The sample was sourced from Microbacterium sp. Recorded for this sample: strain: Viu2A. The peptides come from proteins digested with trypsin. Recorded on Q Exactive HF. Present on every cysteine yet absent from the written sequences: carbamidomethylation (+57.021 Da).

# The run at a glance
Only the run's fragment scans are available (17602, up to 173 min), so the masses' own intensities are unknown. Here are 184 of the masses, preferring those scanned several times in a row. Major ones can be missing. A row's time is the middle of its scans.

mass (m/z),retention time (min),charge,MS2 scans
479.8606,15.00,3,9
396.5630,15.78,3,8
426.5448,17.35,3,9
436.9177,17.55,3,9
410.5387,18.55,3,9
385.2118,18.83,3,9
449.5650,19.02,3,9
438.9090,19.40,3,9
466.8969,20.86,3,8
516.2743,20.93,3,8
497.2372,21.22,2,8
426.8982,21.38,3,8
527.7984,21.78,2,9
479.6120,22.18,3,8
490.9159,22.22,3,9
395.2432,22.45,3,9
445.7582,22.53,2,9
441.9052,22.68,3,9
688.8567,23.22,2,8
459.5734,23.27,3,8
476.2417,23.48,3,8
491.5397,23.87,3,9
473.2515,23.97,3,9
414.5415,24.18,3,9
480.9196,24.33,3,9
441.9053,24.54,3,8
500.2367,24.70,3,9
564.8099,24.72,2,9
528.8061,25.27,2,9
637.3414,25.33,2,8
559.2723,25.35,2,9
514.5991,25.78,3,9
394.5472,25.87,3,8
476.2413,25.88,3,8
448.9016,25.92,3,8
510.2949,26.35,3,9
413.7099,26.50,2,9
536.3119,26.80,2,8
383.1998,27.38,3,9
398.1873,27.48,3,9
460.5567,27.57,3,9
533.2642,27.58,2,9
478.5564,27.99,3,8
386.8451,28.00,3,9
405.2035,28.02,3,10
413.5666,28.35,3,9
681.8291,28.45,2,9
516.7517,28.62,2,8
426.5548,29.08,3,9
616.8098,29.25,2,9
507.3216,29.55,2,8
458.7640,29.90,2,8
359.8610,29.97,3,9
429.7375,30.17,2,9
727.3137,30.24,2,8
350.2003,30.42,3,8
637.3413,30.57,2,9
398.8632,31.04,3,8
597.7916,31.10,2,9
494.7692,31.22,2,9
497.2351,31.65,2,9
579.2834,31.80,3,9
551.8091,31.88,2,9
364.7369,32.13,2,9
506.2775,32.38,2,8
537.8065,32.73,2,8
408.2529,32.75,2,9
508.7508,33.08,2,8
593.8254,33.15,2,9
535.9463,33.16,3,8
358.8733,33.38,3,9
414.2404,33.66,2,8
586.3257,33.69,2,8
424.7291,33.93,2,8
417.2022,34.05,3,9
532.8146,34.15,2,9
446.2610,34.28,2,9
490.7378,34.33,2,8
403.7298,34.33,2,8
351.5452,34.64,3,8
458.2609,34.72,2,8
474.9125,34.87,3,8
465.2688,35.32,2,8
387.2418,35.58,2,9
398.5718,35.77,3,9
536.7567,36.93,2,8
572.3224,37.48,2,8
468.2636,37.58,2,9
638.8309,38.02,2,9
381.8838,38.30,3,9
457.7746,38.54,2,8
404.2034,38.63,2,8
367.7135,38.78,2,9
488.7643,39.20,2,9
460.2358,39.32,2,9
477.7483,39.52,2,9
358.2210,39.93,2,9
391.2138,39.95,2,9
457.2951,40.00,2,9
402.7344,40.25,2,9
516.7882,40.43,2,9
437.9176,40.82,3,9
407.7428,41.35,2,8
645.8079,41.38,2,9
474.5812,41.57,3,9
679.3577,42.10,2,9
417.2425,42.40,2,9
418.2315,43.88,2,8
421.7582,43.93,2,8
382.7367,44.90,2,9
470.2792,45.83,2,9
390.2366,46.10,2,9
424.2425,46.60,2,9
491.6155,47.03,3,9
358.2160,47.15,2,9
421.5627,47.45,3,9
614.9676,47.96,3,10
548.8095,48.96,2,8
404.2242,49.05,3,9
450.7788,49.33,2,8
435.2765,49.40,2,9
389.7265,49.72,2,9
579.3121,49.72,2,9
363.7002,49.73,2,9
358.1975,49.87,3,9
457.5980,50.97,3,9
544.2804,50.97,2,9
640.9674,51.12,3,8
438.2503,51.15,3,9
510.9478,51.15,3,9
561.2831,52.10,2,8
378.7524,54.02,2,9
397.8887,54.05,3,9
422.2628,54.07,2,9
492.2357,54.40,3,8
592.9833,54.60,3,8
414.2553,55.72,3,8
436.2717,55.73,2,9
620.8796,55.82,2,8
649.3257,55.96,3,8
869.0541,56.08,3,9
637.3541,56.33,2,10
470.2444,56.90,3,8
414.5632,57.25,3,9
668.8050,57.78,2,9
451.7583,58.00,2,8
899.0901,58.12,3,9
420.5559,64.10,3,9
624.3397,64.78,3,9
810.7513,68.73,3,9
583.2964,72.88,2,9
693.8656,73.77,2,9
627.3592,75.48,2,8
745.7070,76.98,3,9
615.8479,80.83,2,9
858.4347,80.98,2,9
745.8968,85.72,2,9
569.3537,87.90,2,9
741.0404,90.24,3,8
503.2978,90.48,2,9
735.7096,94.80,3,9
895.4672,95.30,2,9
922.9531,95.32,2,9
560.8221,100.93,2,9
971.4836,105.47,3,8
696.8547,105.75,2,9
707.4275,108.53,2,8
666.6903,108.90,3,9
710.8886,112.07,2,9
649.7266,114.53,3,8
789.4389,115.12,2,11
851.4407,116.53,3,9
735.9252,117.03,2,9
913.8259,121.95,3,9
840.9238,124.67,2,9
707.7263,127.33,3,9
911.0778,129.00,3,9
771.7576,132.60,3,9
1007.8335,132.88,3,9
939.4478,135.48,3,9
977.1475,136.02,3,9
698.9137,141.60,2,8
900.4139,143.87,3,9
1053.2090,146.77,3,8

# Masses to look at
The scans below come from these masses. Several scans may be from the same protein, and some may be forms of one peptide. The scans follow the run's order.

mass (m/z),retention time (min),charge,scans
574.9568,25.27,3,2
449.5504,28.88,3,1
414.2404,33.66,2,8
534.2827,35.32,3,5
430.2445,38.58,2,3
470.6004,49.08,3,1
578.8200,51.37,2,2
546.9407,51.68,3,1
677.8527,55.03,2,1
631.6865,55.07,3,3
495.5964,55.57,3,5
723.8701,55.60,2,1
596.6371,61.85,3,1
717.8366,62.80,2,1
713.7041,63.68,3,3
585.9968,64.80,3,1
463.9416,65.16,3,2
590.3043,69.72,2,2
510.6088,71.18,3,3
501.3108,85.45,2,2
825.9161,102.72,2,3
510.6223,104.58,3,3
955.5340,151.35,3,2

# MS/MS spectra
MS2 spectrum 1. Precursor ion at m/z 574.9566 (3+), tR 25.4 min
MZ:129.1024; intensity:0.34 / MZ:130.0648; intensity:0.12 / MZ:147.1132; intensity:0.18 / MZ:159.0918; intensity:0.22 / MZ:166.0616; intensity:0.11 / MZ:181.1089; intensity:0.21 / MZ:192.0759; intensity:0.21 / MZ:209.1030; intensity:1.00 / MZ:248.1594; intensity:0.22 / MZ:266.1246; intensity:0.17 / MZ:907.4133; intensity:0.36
Assigned peaks: {"y1": 147.1132, "y2": 248.1594, "y8": 907.4133, "b2": 209.1030, "b3": 266.1246, "y1-H2O": 129.1024, "a2": 181.1089, "imm W": 159.0918}
Sequence: AHGVSVKHESDAAWTK (strong, 90%)

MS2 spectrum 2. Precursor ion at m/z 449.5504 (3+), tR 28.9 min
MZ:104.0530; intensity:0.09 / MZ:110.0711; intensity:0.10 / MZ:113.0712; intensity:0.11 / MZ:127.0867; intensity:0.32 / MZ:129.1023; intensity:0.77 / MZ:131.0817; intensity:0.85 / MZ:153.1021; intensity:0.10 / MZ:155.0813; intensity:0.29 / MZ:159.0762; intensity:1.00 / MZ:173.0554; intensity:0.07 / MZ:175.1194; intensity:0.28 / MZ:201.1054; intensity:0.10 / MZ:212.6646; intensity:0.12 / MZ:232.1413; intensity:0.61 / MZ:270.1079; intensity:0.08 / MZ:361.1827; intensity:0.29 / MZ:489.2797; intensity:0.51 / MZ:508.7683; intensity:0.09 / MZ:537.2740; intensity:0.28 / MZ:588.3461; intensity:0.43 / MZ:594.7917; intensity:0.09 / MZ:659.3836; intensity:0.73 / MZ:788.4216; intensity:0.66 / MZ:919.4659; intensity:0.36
Assigned peaks: {"y1": 175.1194, "y2": 232.1413, "y3": 361.1827, "y4": 489.2797, "y5": 588.3461, "y6": 659.3836, "y7": 788.4216, "y8": 919.4659, "y9++": 508.7683, "y10++": 537.2740, "y11++": 594.7917, "b2": 159.0762, "a2": 131.0817, "internal GP-CO": 127.0867, "internal GP": 155.0813, "internal GD": 173.0554, "internal DGP": 270.1079, "imm M": 104.0530}
Sequence: TGDGPMEAVKEGR (very strong, 99%)

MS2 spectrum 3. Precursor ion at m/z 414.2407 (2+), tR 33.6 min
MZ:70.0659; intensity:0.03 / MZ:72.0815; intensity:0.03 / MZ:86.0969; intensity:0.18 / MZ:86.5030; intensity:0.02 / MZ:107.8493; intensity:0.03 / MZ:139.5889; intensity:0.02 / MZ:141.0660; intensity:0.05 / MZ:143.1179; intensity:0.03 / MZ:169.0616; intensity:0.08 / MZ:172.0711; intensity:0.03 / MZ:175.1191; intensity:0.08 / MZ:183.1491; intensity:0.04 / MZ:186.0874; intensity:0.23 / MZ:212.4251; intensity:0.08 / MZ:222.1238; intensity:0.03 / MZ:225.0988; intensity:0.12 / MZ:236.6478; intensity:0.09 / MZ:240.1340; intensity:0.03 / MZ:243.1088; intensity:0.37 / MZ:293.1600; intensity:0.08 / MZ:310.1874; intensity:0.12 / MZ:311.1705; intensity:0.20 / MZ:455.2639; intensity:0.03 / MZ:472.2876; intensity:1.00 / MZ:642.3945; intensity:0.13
Assigned peaks: {"y1": 175.1191, "y4": 472.2876, "y4++": 236.6478, "y6": 642.3945, "b2": 186.0874, "b3": 243.1088, "y4-NH3": 455.2639, "b2-NH3": 169.0616, "b3-H2O": 225.0988, "internal NG": 172.0711, "imm P": 70.0659, "imm L/I": 86.0969}
Sequence: ANGIPLSR (very strong, 99%)

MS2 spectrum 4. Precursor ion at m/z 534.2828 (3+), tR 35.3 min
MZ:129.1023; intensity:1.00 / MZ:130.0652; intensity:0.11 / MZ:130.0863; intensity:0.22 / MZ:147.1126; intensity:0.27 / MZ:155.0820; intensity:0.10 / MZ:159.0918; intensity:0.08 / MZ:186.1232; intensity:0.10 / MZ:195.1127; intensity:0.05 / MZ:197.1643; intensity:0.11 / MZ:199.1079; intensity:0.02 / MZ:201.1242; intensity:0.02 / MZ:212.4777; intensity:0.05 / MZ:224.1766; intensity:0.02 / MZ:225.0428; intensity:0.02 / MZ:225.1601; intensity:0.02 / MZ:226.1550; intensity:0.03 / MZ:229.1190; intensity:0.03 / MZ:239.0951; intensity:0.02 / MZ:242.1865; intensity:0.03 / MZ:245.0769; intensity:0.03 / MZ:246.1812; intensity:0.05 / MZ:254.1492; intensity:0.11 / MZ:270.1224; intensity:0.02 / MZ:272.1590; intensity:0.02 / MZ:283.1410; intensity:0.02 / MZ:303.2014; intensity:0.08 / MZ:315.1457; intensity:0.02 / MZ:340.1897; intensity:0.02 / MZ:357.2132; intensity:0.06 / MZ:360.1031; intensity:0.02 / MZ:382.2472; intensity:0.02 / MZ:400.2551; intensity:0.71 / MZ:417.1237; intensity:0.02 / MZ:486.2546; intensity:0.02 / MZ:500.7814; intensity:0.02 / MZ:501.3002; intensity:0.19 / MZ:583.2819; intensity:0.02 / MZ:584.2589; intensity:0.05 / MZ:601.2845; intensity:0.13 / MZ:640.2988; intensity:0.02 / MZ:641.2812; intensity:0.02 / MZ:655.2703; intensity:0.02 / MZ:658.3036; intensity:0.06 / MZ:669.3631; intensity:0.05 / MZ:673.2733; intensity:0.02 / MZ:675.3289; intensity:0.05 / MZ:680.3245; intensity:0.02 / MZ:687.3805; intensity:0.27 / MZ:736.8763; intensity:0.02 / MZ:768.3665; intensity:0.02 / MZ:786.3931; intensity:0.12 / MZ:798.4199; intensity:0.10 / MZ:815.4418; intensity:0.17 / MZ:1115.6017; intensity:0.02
Assigned peaks: {"y1": 147.1126, "y2": 246.1812, "y3": 303.2014, "y4": 400.2551, "y5": 501.3002, "y6": 687.3805, "y7": 815.4418, "y9++": 500.7814, "y12++": 680.3245, "y13++": 736.8763, "b2": 242.1865, "b3": 357.2132, "b4": 486.2546, "b5": 601.2845, "b6": 658.3036, "b7": 786.3931, "y1-H2O": 129.1023, "y1-NH3": 130.0863, "y4-H2O": 382.2472, "y6-H2O": 669.3631, "y7-NH3": 798.4199, "b2-H2O": 224.1766, "b2-NH3": 225.1601, "b3-NH3": 340.1897, "b5-NH3": 584.2589, "b6-H2O": 640.2988, "b6-NH3": 641.2812, "internal PG": 155.0820, "internal GK": 186.1232, "internal TP": 199.1079, "internal LD-CO": 201.1242, "internal LD": 229.1190, "internal DE": 245.0769, "internal PGV": 254.1492, "internal QW": 315.1457, "internal DED": 360.1031, "internal DEDG": 417.1237, "imm W": 159.0918}
Sequence: KLDEDGKQWTPGVK (very strong, 99%)

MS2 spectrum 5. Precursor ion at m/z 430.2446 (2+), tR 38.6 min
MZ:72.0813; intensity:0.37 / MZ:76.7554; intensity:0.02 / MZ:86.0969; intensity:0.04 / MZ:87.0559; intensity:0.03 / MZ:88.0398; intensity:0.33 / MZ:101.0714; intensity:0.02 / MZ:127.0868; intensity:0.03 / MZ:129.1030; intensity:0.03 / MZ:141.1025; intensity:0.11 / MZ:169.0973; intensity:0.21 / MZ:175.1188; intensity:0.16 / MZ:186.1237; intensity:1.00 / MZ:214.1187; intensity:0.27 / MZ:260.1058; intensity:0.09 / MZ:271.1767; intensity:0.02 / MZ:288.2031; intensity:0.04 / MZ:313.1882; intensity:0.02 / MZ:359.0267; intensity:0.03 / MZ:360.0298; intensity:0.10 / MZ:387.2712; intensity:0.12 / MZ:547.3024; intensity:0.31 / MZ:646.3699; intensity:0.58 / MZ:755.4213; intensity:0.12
Assigned peaks: {"y1": 175.1188, "y2": 288.2031, "y3": 387.2712, "y4": 547.3024, "y5": 646.3699, "b2": 214.1187, "b3": 313.1882, "y2-NH3": 271.1767, "a1": 87.0559, "a2": 186.1237, "internal VC": 260.1058, "imm V": 72.0813, "imm L/I": 86.0969}
Sequence: NVVCVIR (very strong, 99%)

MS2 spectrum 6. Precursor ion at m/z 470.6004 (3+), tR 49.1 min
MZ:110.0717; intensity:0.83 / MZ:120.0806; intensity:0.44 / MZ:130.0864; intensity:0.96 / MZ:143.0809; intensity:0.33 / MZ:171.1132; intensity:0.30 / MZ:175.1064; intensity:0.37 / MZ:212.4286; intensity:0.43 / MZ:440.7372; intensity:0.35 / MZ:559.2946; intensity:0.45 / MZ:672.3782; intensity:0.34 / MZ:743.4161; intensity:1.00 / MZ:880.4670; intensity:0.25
Assigned peaks: {"y5": 559.2946, "y6": 672.3782, "y7": 743.4161, "y8": 880.4670, "y8++": 440.7372, "a2": 175.1064, "imm H": 110.0717}
Sequence: TTLTLHAIANAQR (strong, 90%)

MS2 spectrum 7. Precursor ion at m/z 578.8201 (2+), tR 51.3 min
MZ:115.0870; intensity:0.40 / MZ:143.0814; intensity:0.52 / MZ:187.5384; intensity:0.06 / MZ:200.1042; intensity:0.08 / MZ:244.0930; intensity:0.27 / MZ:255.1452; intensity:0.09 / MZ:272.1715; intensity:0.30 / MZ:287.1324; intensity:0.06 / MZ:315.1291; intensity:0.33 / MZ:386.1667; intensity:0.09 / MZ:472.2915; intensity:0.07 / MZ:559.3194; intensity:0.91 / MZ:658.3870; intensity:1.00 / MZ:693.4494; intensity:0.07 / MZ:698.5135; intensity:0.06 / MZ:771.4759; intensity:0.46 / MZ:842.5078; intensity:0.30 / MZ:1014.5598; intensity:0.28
Assigned peaks: {"y2": 272.1715, "y4": 472.2915, "y5": 559.3194, "y6": 658.3870, "y7": 771.4759, "y8": 842.5078, "y10": 1014.5598, "b2": 143.0814, "b3": 200.1042, "b4": 315.1291, "b5": 386.1667, "y2-NH3": 255.1452, "a2": 115.0870, "a4": 287.1324, "internal AGD": 244.0930}
Sequence: AAGDALVSTVPR (very strong, 99%)

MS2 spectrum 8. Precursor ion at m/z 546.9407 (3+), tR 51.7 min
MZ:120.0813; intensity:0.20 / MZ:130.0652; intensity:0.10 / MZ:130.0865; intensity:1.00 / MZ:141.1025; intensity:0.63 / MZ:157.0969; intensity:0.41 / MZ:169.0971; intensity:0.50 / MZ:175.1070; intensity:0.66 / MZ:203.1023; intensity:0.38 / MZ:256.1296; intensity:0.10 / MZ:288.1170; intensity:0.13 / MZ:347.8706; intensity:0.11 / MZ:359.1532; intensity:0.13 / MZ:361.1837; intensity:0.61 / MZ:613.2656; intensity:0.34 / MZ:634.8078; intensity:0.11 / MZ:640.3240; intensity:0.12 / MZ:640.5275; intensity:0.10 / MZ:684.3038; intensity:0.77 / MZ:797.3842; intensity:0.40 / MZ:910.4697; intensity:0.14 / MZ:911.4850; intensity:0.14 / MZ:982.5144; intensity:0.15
Assigned peaks: {"y3": 361.1837, "y5": 613.2656, "y6": 684.3038, "y7": 797.3842, "y8": 910.4697, "y12++": 634.8078, "b2": 203.1023, "a2": 175.1070, "internal PA-CO": 141.1025, "internal PA": 169.0971, "internal PAS": 256.1296, "internal ASE": 288.1170, "internal ASEA": 359.1532}
Sequence: TTPASEAALIAHDERG (strong, 90%)

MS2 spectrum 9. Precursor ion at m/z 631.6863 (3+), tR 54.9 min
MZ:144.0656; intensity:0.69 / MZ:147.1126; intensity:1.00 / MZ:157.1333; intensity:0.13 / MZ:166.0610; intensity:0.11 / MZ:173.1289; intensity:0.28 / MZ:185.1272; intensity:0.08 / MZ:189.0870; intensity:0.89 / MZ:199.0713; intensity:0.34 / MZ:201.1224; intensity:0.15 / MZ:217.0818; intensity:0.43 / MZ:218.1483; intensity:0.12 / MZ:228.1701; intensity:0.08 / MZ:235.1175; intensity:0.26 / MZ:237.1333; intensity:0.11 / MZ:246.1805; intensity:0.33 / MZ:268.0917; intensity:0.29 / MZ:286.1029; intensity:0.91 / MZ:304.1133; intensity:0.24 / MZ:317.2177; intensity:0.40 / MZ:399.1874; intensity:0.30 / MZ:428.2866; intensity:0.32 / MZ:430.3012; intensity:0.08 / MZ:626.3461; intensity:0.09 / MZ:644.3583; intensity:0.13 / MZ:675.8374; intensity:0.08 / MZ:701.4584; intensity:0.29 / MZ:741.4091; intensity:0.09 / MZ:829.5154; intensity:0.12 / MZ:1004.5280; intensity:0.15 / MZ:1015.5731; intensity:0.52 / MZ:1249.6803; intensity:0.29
Assigned peaks: {"y1": 147.1126, "y2": 246.1805, "y3": 317.2177, "y4": 430.3012, "y7": 701.4584, "y8": 829.5154, "y10": 1015.5731, "y12": 1249.6803, "b2": 217.0818, "b3": 304.1133, "b6": 644.3583, "b7": 741.4091, "b13++": 675.8374, "y2-H2O": 228.1701, "b2-H2O": 199.0713, "b3-H2O": 286.1029, "b4-H2O": 399.1874, "b6-H2O": 626.3461, "a2": 189.0870, "internal IA-CO": 157.1333, "internal SL-CO": 173.1289, "internal IA": 185.1272, "internal SL": 201.1224, "internal PH": 235.1175, "internal SLKV": 428.2866}
Sequence: DTSLKVPHGEQGTIIAVK (very strong, 99%)

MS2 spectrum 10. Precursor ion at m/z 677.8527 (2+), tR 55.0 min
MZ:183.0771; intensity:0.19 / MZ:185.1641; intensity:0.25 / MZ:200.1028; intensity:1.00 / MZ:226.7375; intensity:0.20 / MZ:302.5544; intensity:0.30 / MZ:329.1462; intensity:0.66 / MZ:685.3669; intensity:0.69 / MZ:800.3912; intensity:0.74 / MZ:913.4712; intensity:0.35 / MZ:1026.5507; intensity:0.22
Assigned peaks: {"y7": 685.3669, "y8": 800.3912, "y9": 913.4712, "y10": 1026.5507, "b2": 200.1028, "b3": 329.1462, "b2-NH3": 183.0771}
Sequence: AQELIDAPVAGDR (strong, 90%)

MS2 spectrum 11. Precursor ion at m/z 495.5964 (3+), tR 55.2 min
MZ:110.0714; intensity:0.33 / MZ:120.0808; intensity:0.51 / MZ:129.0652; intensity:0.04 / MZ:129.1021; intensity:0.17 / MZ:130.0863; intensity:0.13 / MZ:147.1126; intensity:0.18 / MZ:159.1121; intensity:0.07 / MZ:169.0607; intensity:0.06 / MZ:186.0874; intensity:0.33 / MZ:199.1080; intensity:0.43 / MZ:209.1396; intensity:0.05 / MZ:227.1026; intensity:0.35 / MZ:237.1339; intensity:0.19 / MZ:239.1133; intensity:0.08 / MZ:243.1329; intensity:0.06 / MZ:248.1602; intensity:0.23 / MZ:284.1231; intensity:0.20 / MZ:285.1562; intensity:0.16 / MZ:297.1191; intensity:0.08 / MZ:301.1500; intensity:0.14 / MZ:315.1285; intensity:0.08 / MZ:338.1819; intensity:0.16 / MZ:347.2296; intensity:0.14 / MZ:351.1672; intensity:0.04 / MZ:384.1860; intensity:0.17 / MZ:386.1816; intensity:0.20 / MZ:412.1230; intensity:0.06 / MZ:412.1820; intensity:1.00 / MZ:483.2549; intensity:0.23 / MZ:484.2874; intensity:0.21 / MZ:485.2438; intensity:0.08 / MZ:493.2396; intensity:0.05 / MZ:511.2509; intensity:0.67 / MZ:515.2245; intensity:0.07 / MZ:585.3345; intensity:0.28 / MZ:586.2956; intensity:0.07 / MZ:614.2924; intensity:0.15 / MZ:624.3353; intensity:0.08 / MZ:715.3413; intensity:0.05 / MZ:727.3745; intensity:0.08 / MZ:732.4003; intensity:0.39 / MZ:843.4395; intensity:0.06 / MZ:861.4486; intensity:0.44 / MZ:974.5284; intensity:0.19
Assigned peaks: {"y1": 147.1126, "y2": 248.1602, "y3": 347.2296, "y4": 484.2874, "y5": 585.3345, "y6": 732.4003, "y7": 861.4486, "y8": 974.5284, "b2": 227.1026, "b3": 284.1231, "b4": 412.1820, "b5": 511.2509, "b6": 624.3353, "y1-H2O": 129.1021, "y1-NH3": 130.0863, "y7-H2O": 843.4395, "b5-H2O": 493.2396, "a2": 199.1080, "a4": 384.1860, "a5": 483.2549, "internal GQ": 186.0874, "internal HV-CO": 209.1396, "internal HV": 237.1339, "internal TH": 239.1133, "internal LE": 243.1329, "internal GQV": 285.1562, "internal EGQ-H2O": 297.1191, "internal EGQ": 315.1285, "internal THV": 338.1819, "internal FTH": 386.1816, "internal EFTH": 515.2245, "imm H": 110.0714, "imm F": 120.0808}
Sequence: PEGQVLEFTHVTK (very strong, 99%)

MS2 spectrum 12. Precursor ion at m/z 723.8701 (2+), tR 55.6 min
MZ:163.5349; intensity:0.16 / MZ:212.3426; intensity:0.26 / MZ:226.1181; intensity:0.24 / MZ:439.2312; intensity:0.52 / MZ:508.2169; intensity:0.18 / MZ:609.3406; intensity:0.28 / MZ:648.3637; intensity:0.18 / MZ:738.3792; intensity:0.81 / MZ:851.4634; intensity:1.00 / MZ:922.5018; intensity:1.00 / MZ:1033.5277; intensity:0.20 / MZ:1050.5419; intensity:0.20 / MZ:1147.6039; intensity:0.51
Assigned peaks: {"y3": 439.2312, "y5": 609.3406, "y6": 738.3792, "y7": 851.4634, "y8": 922.5018, "y10": 1147.6039, "y9-NH3": 1033.5277, "b6-NH3": 508.2169, "internal PQ": 226.1181}
Sequence: AGNGPQAIEAVTYR (very strong, 99%)

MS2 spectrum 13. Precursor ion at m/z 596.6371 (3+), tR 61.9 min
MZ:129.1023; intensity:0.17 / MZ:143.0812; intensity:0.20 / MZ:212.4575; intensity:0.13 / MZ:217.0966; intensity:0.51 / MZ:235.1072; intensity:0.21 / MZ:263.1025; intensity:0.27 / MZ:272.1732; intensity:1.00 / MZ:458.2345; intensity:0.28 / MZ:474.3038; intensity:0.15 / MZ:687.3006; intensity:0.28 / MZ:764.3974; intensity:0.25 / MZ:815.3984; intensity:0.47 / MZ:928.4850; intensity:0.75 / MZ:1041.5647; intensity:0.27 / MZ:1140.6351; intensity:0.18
Assigned peaks: {"y2": 272.1732, "y4": 458.2345, "y6": 687.3006, "y7": 815.3984, "y8": 928.4850, "y9": 1041.5647, "y10": 1140.6351, "b2": 263.1025, "a2": 235.1072, "internal AA": 143.0812}
Sequence: FDENAAVILKNDGEPR (very strong, 99%)

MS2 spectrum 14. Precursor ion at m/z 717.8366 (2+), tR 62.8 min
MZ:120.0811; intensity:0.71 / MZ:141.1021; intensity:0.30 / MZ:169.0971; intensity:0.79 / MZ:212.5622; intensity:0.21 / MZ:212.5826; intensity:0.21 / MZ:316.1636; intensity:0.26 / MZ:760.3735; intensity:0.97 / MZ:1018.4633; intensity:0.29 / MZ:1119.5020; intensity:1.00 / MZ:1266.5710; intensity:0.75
Assigned peaks: {"y6": 760.3735, "y8": 1018.4633, "y9": 1119.5020, "y10": 1266.5710, "b2": 169.0971, "b3": 316.1636, "a2": 141.1021, "imm F": 120.0811}
Sequence: APFTEEPTNWSR (strong, 90%)

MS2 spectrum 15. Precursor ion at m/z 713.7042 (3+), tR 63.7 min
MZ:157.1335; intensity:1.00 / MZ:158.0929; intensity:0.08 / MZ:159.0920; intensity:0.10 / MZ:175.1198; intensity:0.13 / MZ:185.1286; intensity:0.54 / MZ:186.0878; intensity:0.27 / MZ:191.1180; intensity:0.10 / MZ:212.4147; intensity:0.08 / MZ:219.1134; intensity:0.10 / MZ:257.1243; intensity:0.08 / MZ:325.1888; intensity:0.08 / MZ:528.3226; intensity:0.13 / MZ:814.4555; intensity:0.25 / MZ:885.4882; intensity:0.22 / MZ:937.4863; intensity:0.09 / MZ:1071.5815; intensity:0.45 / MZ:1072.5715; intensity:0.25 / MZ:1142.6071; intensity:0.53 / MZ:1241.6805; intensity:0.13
Assigned peaks: none made
Sequence: none found

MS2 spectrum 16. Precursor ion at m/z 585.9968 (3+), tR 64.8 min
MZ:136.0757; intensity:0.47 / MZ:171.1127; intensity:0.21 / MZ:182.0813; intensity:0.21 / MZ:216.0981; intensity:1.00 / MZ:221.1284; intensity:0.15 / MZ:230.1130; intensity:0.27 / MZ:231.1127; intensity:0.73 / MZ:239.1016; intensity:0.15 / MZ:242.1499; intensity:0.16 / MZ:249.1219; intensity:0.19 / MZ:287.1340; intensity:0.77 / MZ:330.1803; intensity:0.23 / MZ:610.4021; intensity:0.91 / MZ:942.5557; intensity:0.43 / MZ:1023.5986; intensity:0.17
Assigned peaks: {"y5": 610.4021, "y10": 1023.5986, "b2": 216.0981, "b3": 287.1340, "internal AV": 171.1127, "internal AVA": 242.1499, "imm Y": 136.0757}
Sequence: SQAVALYGDAAVPLKPR (strong, 90%)

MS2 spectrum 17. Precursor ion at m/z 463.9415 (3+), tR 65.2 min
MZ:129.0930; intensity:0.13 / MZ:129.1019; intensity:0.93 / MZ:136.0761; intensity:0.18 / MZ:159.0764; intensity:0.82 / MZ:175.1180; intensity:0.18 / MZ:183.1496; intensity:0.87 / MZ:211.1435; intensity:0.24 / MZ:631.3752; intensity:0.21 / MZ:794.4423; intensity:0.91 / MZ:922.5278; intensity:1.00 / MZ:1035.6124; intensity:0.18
Assigned peaks: {"y1": 175.1180, "y5": 631.3752, "y6": 794.4423, "y7": 922.5278, "y8": 1035.6124, "b2": 159.0764, "internal PI-CO": 183.1496, "internal PI": 211.1435, "imm Y": 136.0761}
Sequence: TGVPIKYETILR (very strong, 99%)

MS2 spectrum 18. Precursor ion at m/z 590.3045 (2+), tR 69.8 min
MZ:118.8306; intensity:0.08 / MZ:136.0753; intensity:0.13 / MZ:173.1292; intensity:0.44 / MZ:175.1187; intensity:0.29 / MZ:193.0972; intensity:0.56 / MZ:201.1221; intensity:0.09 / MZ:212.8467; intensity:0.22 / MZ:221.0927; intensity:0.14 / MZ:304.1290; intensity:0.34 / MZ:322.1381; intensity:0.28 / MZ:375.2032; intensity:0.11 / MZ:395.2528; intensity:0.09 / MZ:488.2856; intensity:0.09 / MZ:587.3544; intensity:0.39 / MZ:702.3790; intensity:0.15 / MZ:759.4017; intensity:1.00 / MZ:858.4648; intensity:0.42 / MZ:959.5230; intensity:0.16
Assigned peaks: {"y1": 175.1187, "y3": 375.2032, "y4": 488.2856, "y5": 587.3544, "y6": 702.3790, "y7": 759.4017, "y8": 858.4648, "y9": 959.5230, "b2": 221.0927, "b3": 322.1381, "b3-H2O": 304.1290, "a2": 193.0972, "internal TV-CO": 173.1292, "internal TV": 201.1221, "imm Y": 136.0753}
Sequence: GYTVGDVLAER (very strong, 99%)

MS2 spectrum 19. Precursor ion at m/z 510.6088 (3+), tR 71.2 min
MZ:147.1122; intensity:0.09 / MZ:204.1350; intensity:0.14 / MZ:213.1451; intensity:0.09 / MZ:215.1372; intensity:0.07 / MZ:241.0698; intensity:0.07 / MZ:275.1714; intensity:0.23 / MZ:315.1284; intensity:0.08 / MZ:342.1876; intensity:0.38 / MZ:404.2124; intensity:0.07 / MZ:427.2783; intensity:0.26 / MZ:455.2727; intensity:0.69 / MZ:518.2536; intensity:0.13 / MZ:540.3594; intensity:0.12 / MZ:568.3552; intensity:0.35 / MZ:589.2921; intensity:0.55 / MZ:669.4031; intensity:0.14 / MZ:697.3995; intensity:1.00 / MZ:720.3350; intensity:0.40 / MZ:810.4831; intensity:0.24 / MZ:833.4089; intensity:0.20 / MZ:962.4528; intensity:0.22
Assigned peaks: {"y1": 147.1122, "y2": 204.1350, "y3": 275.1714, "y4": 404.2124, "y5": 518.2536, "y6": 589.2921, "y7": 720.3350, "y8": 833.4089, "y9": 962.4528, "b3": 342.1876, "b4": 455.2727, "b5": 568.3552, "b6": 697.3995, "b7": 810.4831, "a4": 427.2783, "a5": 540.3594, "a6": 669.4031, "internal ANE": 315.1284}
Sequence: RGQLIEIMANEAGK (very strong, 99%)

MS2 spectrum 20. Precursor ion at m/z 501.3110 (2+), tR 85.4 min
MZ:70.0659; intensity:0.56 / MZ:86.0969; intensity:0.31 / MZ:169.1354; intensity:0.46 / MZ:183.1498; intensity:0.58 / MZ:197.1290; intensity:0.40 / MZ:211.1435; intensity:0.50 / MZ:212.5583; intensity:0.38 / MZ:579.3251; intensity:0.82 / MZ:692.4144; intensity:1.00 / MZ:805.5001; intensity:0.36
Assigned peaks: {"y5": 579.3251, "y6": 692.4144, "y7": 805.5001, "b2": 197.1290, "a2": 169.1354, "internal PL-CO": 183.1498, "internal PL": 211.1435, "imm P": 70.0659, "imm L/I": 86.0969}
Sequence: VPLITGVFR (strong, 90%)

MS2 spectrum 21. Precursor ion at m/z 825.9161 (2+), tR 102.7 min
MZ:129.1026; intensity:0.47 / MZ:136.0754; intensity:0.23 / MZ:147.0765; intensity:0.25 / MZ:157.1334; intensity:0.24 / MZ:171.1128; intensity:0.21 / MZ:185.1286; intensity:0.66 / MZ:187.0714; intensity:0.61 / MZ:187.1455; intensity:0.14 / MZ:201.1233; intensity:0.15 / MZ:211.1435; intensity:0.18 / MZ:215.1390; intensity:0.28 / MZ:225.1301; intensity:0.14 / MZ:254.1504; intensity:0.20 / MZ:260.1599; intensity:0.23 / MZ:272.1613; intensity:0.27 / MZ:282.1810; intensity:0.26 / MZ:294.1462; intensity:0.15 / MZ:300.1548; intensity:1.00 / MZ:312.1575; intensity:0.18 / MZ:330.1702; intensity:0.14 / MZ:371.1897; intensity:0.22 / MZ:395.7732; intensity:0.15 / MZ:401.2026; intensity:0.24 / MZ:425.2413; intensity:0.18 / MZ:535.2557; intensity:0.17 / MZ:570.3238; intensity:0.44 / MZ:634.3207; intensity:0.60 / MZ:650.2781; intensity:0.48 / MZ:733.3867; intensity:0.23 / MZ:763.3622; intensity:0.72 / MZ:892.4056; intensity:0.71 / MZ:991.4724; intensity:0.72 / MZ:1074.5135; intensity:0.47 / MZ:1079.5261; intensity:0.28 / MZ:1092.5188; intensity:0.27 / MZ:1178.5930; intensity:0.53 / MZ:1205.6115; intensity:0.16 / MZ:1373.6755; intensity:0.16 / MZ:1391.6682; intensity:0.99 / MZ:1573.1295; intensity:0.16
Assigned peaks: {"y2": 147.0765, "y3": 260.1599, "b5": 535.2557, "b6": 650.2781, "b7": 763.3622, "b8": 892.4056, "b9": 991.4724, "b10": 1092.5188, "b11": 1205.6115, "b13": 1391.6682, "y4-H2O": 371.1897, "b10-H2O": 1074.5135, "internal LA-CO": 157.1334, "internal LG": 171.1128, "internal LA": 185.1286, "internal GE": 187.0714, "internal TL-CO": 187.1455, "internal VT": 201.1233, "internal TL": 215.1390, "internal TLG-H2O": 254.1504, "internal TLG": 272.1613, "internal LGE": 300.1548, "internal TLGE": 401.2026, "imm Y": 136.0754}
Sequence: GGKEYDIEVTLGELAG (very strong, 99%)

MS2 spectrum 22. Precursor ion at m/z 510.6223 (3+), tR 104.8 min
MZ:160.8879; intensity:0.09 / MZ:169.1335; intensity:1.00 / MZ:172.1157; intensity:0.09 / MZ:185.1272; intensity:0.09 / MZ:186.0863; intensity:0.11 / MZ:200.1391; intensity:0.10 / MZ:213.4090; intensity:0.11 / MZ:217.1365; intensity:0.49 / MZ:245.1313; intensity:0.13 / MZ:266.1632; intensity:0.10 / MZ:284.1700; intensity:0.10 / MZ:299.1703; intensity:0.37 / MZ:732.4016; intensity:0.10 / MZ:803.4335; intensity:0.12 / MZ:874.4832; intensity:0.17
Assigned peaks: {"y2": 284.1700, "y6": 732.4016, "y7": 803.4335, "y8": 874.4832, "b2": 245.1313, "a2": 217.1365, "internal LAN": 299.1703}
Sequence: LMLANLAAALYTHK (strong, 90%)

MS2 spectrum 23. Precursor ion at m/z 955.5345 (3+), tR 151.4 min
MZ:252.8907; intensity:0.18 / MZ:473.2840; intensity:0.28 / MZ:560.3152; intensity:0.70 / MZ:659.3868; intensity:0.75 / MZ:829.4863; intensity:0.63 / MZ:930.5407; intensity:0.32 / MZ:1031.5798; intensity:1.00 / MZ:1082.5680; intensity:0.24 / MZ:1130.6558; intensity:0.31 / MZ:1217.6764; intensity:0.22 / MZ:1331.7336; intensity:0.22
Assigned peaks: {"y4": 473.2840, "y5": 560.3152, "y6": 659.3868, "y8": 829.4863, "y9": 930.5407, "y10": 1031.5798, "y11": 1130.6558, "y12": 1217.6764, "y13": 1331.7336, "b12": 1082.5680}
Sequence: LNVGDTAVALGAPLGLANSVTTGIVSALNR (strong, 90%)

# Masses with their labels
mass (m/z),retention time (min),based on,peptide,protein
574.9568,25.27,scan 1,AHGVSVKHESDAAWTK,L-glutamate gamma-semialdehyde dehydrogenase (A0AAD3ZZ11)
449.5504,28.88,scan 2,TGDGPMEAVKEGR,DUF3117 domain-containing protein (A0ACD4B2Q2)
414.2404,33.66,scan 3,ANGIPLSR,ATP-binding cassette domain-containing protein (A0AAJ6AMQ3)
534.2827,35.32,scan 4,KLDEDGKQWTPGVK,L-glutamate gamma-semialdehyde dehydrogenase (A0AAD3ZZ11)
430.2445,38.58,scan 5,NVVCVIR,rpsJ
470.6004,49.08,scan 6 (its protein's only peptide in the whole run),TTLTLHAIANAQR,recA (rests on one peptide)
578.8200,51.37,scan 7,AAGDALVSTVPR,dTDP-4-dehydrorhamnose reductase (A0AAJ5V945)
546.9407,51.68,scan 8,TTPASEAALIAHDERG,aroC
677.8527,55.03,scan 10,AQELIDAPVAGDR,DNA topoisomerase 1 (A0A4Y4B4J7)
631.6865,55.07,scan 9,DTSLKVPHGEQGTIIAVK,rpoB
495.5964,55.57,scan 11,PEGQVLEFTHVTK,ATP-binding cassette domain-containing protein (A0AAJ6AMQ3)
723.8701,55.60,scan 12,AGNGPQAIEAVTYR,2-oxoisovalerate dehydrogenase subunit alpha (A0AAD3X2B7)
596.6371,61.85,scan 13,FDENAAVILKNDGEPR,rplN
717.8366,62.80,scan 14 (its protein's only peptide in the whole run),APFTEEPTNWSR,CarD family transcriptional regulator (A0ACD4B3E5) (rests on one peptide)
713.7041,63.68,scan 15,unknown,-
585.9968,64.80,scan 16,SQAVALYGDAAVPLKPR,DNA topoisomerase 1 (A0A4Y4B4J7)
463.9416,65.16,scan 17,TGVPIKYETILR,dapA
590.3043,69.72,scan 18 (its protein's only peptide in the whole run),GYTVGDVLAER,MaoC family dehydratase N-terminal domain-containing protein (A0ACD4B3R5) (rests on one peptide)
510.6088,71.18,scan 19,RGQLIEIMANEAGK,L-glutamate gamma-semialdehyde dehydrogenase (A0AAD3ZZ11)
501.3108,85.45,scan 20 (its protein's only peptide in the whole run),VPLITGVFR,trpD (rests on one peptide)
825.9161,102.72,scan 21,GGKEYDIEVTLGELAG,PDZ domain-containing protein (A0AAD3ZZU9)
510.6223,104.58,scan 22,LMLANLAAALYTHK,rplQ
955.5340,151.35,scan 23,LNVGDTAVALGAPLGLANSVTTGIVSALNR,PDZ domain-containing protein (A0AAD3ZZU9)

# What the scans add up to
- Scans 1, 4 and 19: 3 peptides of L-glutamate gamma-semialdehyde dehydrogenase (F6W70_01005, A0AAD3ZZ11, Microbacterium maritypicum). These scans cover residues 567-580, 828-841 and 1067-1082 of its 1156 residues.
- Scans 3 and 11: 2 peptides of ATP-binding cassette domain-containing protein (PWF71_15430, A0AAJ6AMQ3, Microbacterium maritypicum). These scans cover residues 2-14 and 105-112 of its 666 residues.
- Scans 10 and 16: 2 peptides of DNA topoisomerase 1 (topA_1, A0A4Y4B4J7, Microbacterium maritypicum). These scans cover residues 337-353 and 657-669 of its 953 residues.
- Scans 21 and 23: 2 peptides of PDZ domain-containing protein (F6W70_05680, A0AAD3ZZU9, Microbacterium maritypicum). These scans cover residues 310-339 and 537-552 of its 552 residues.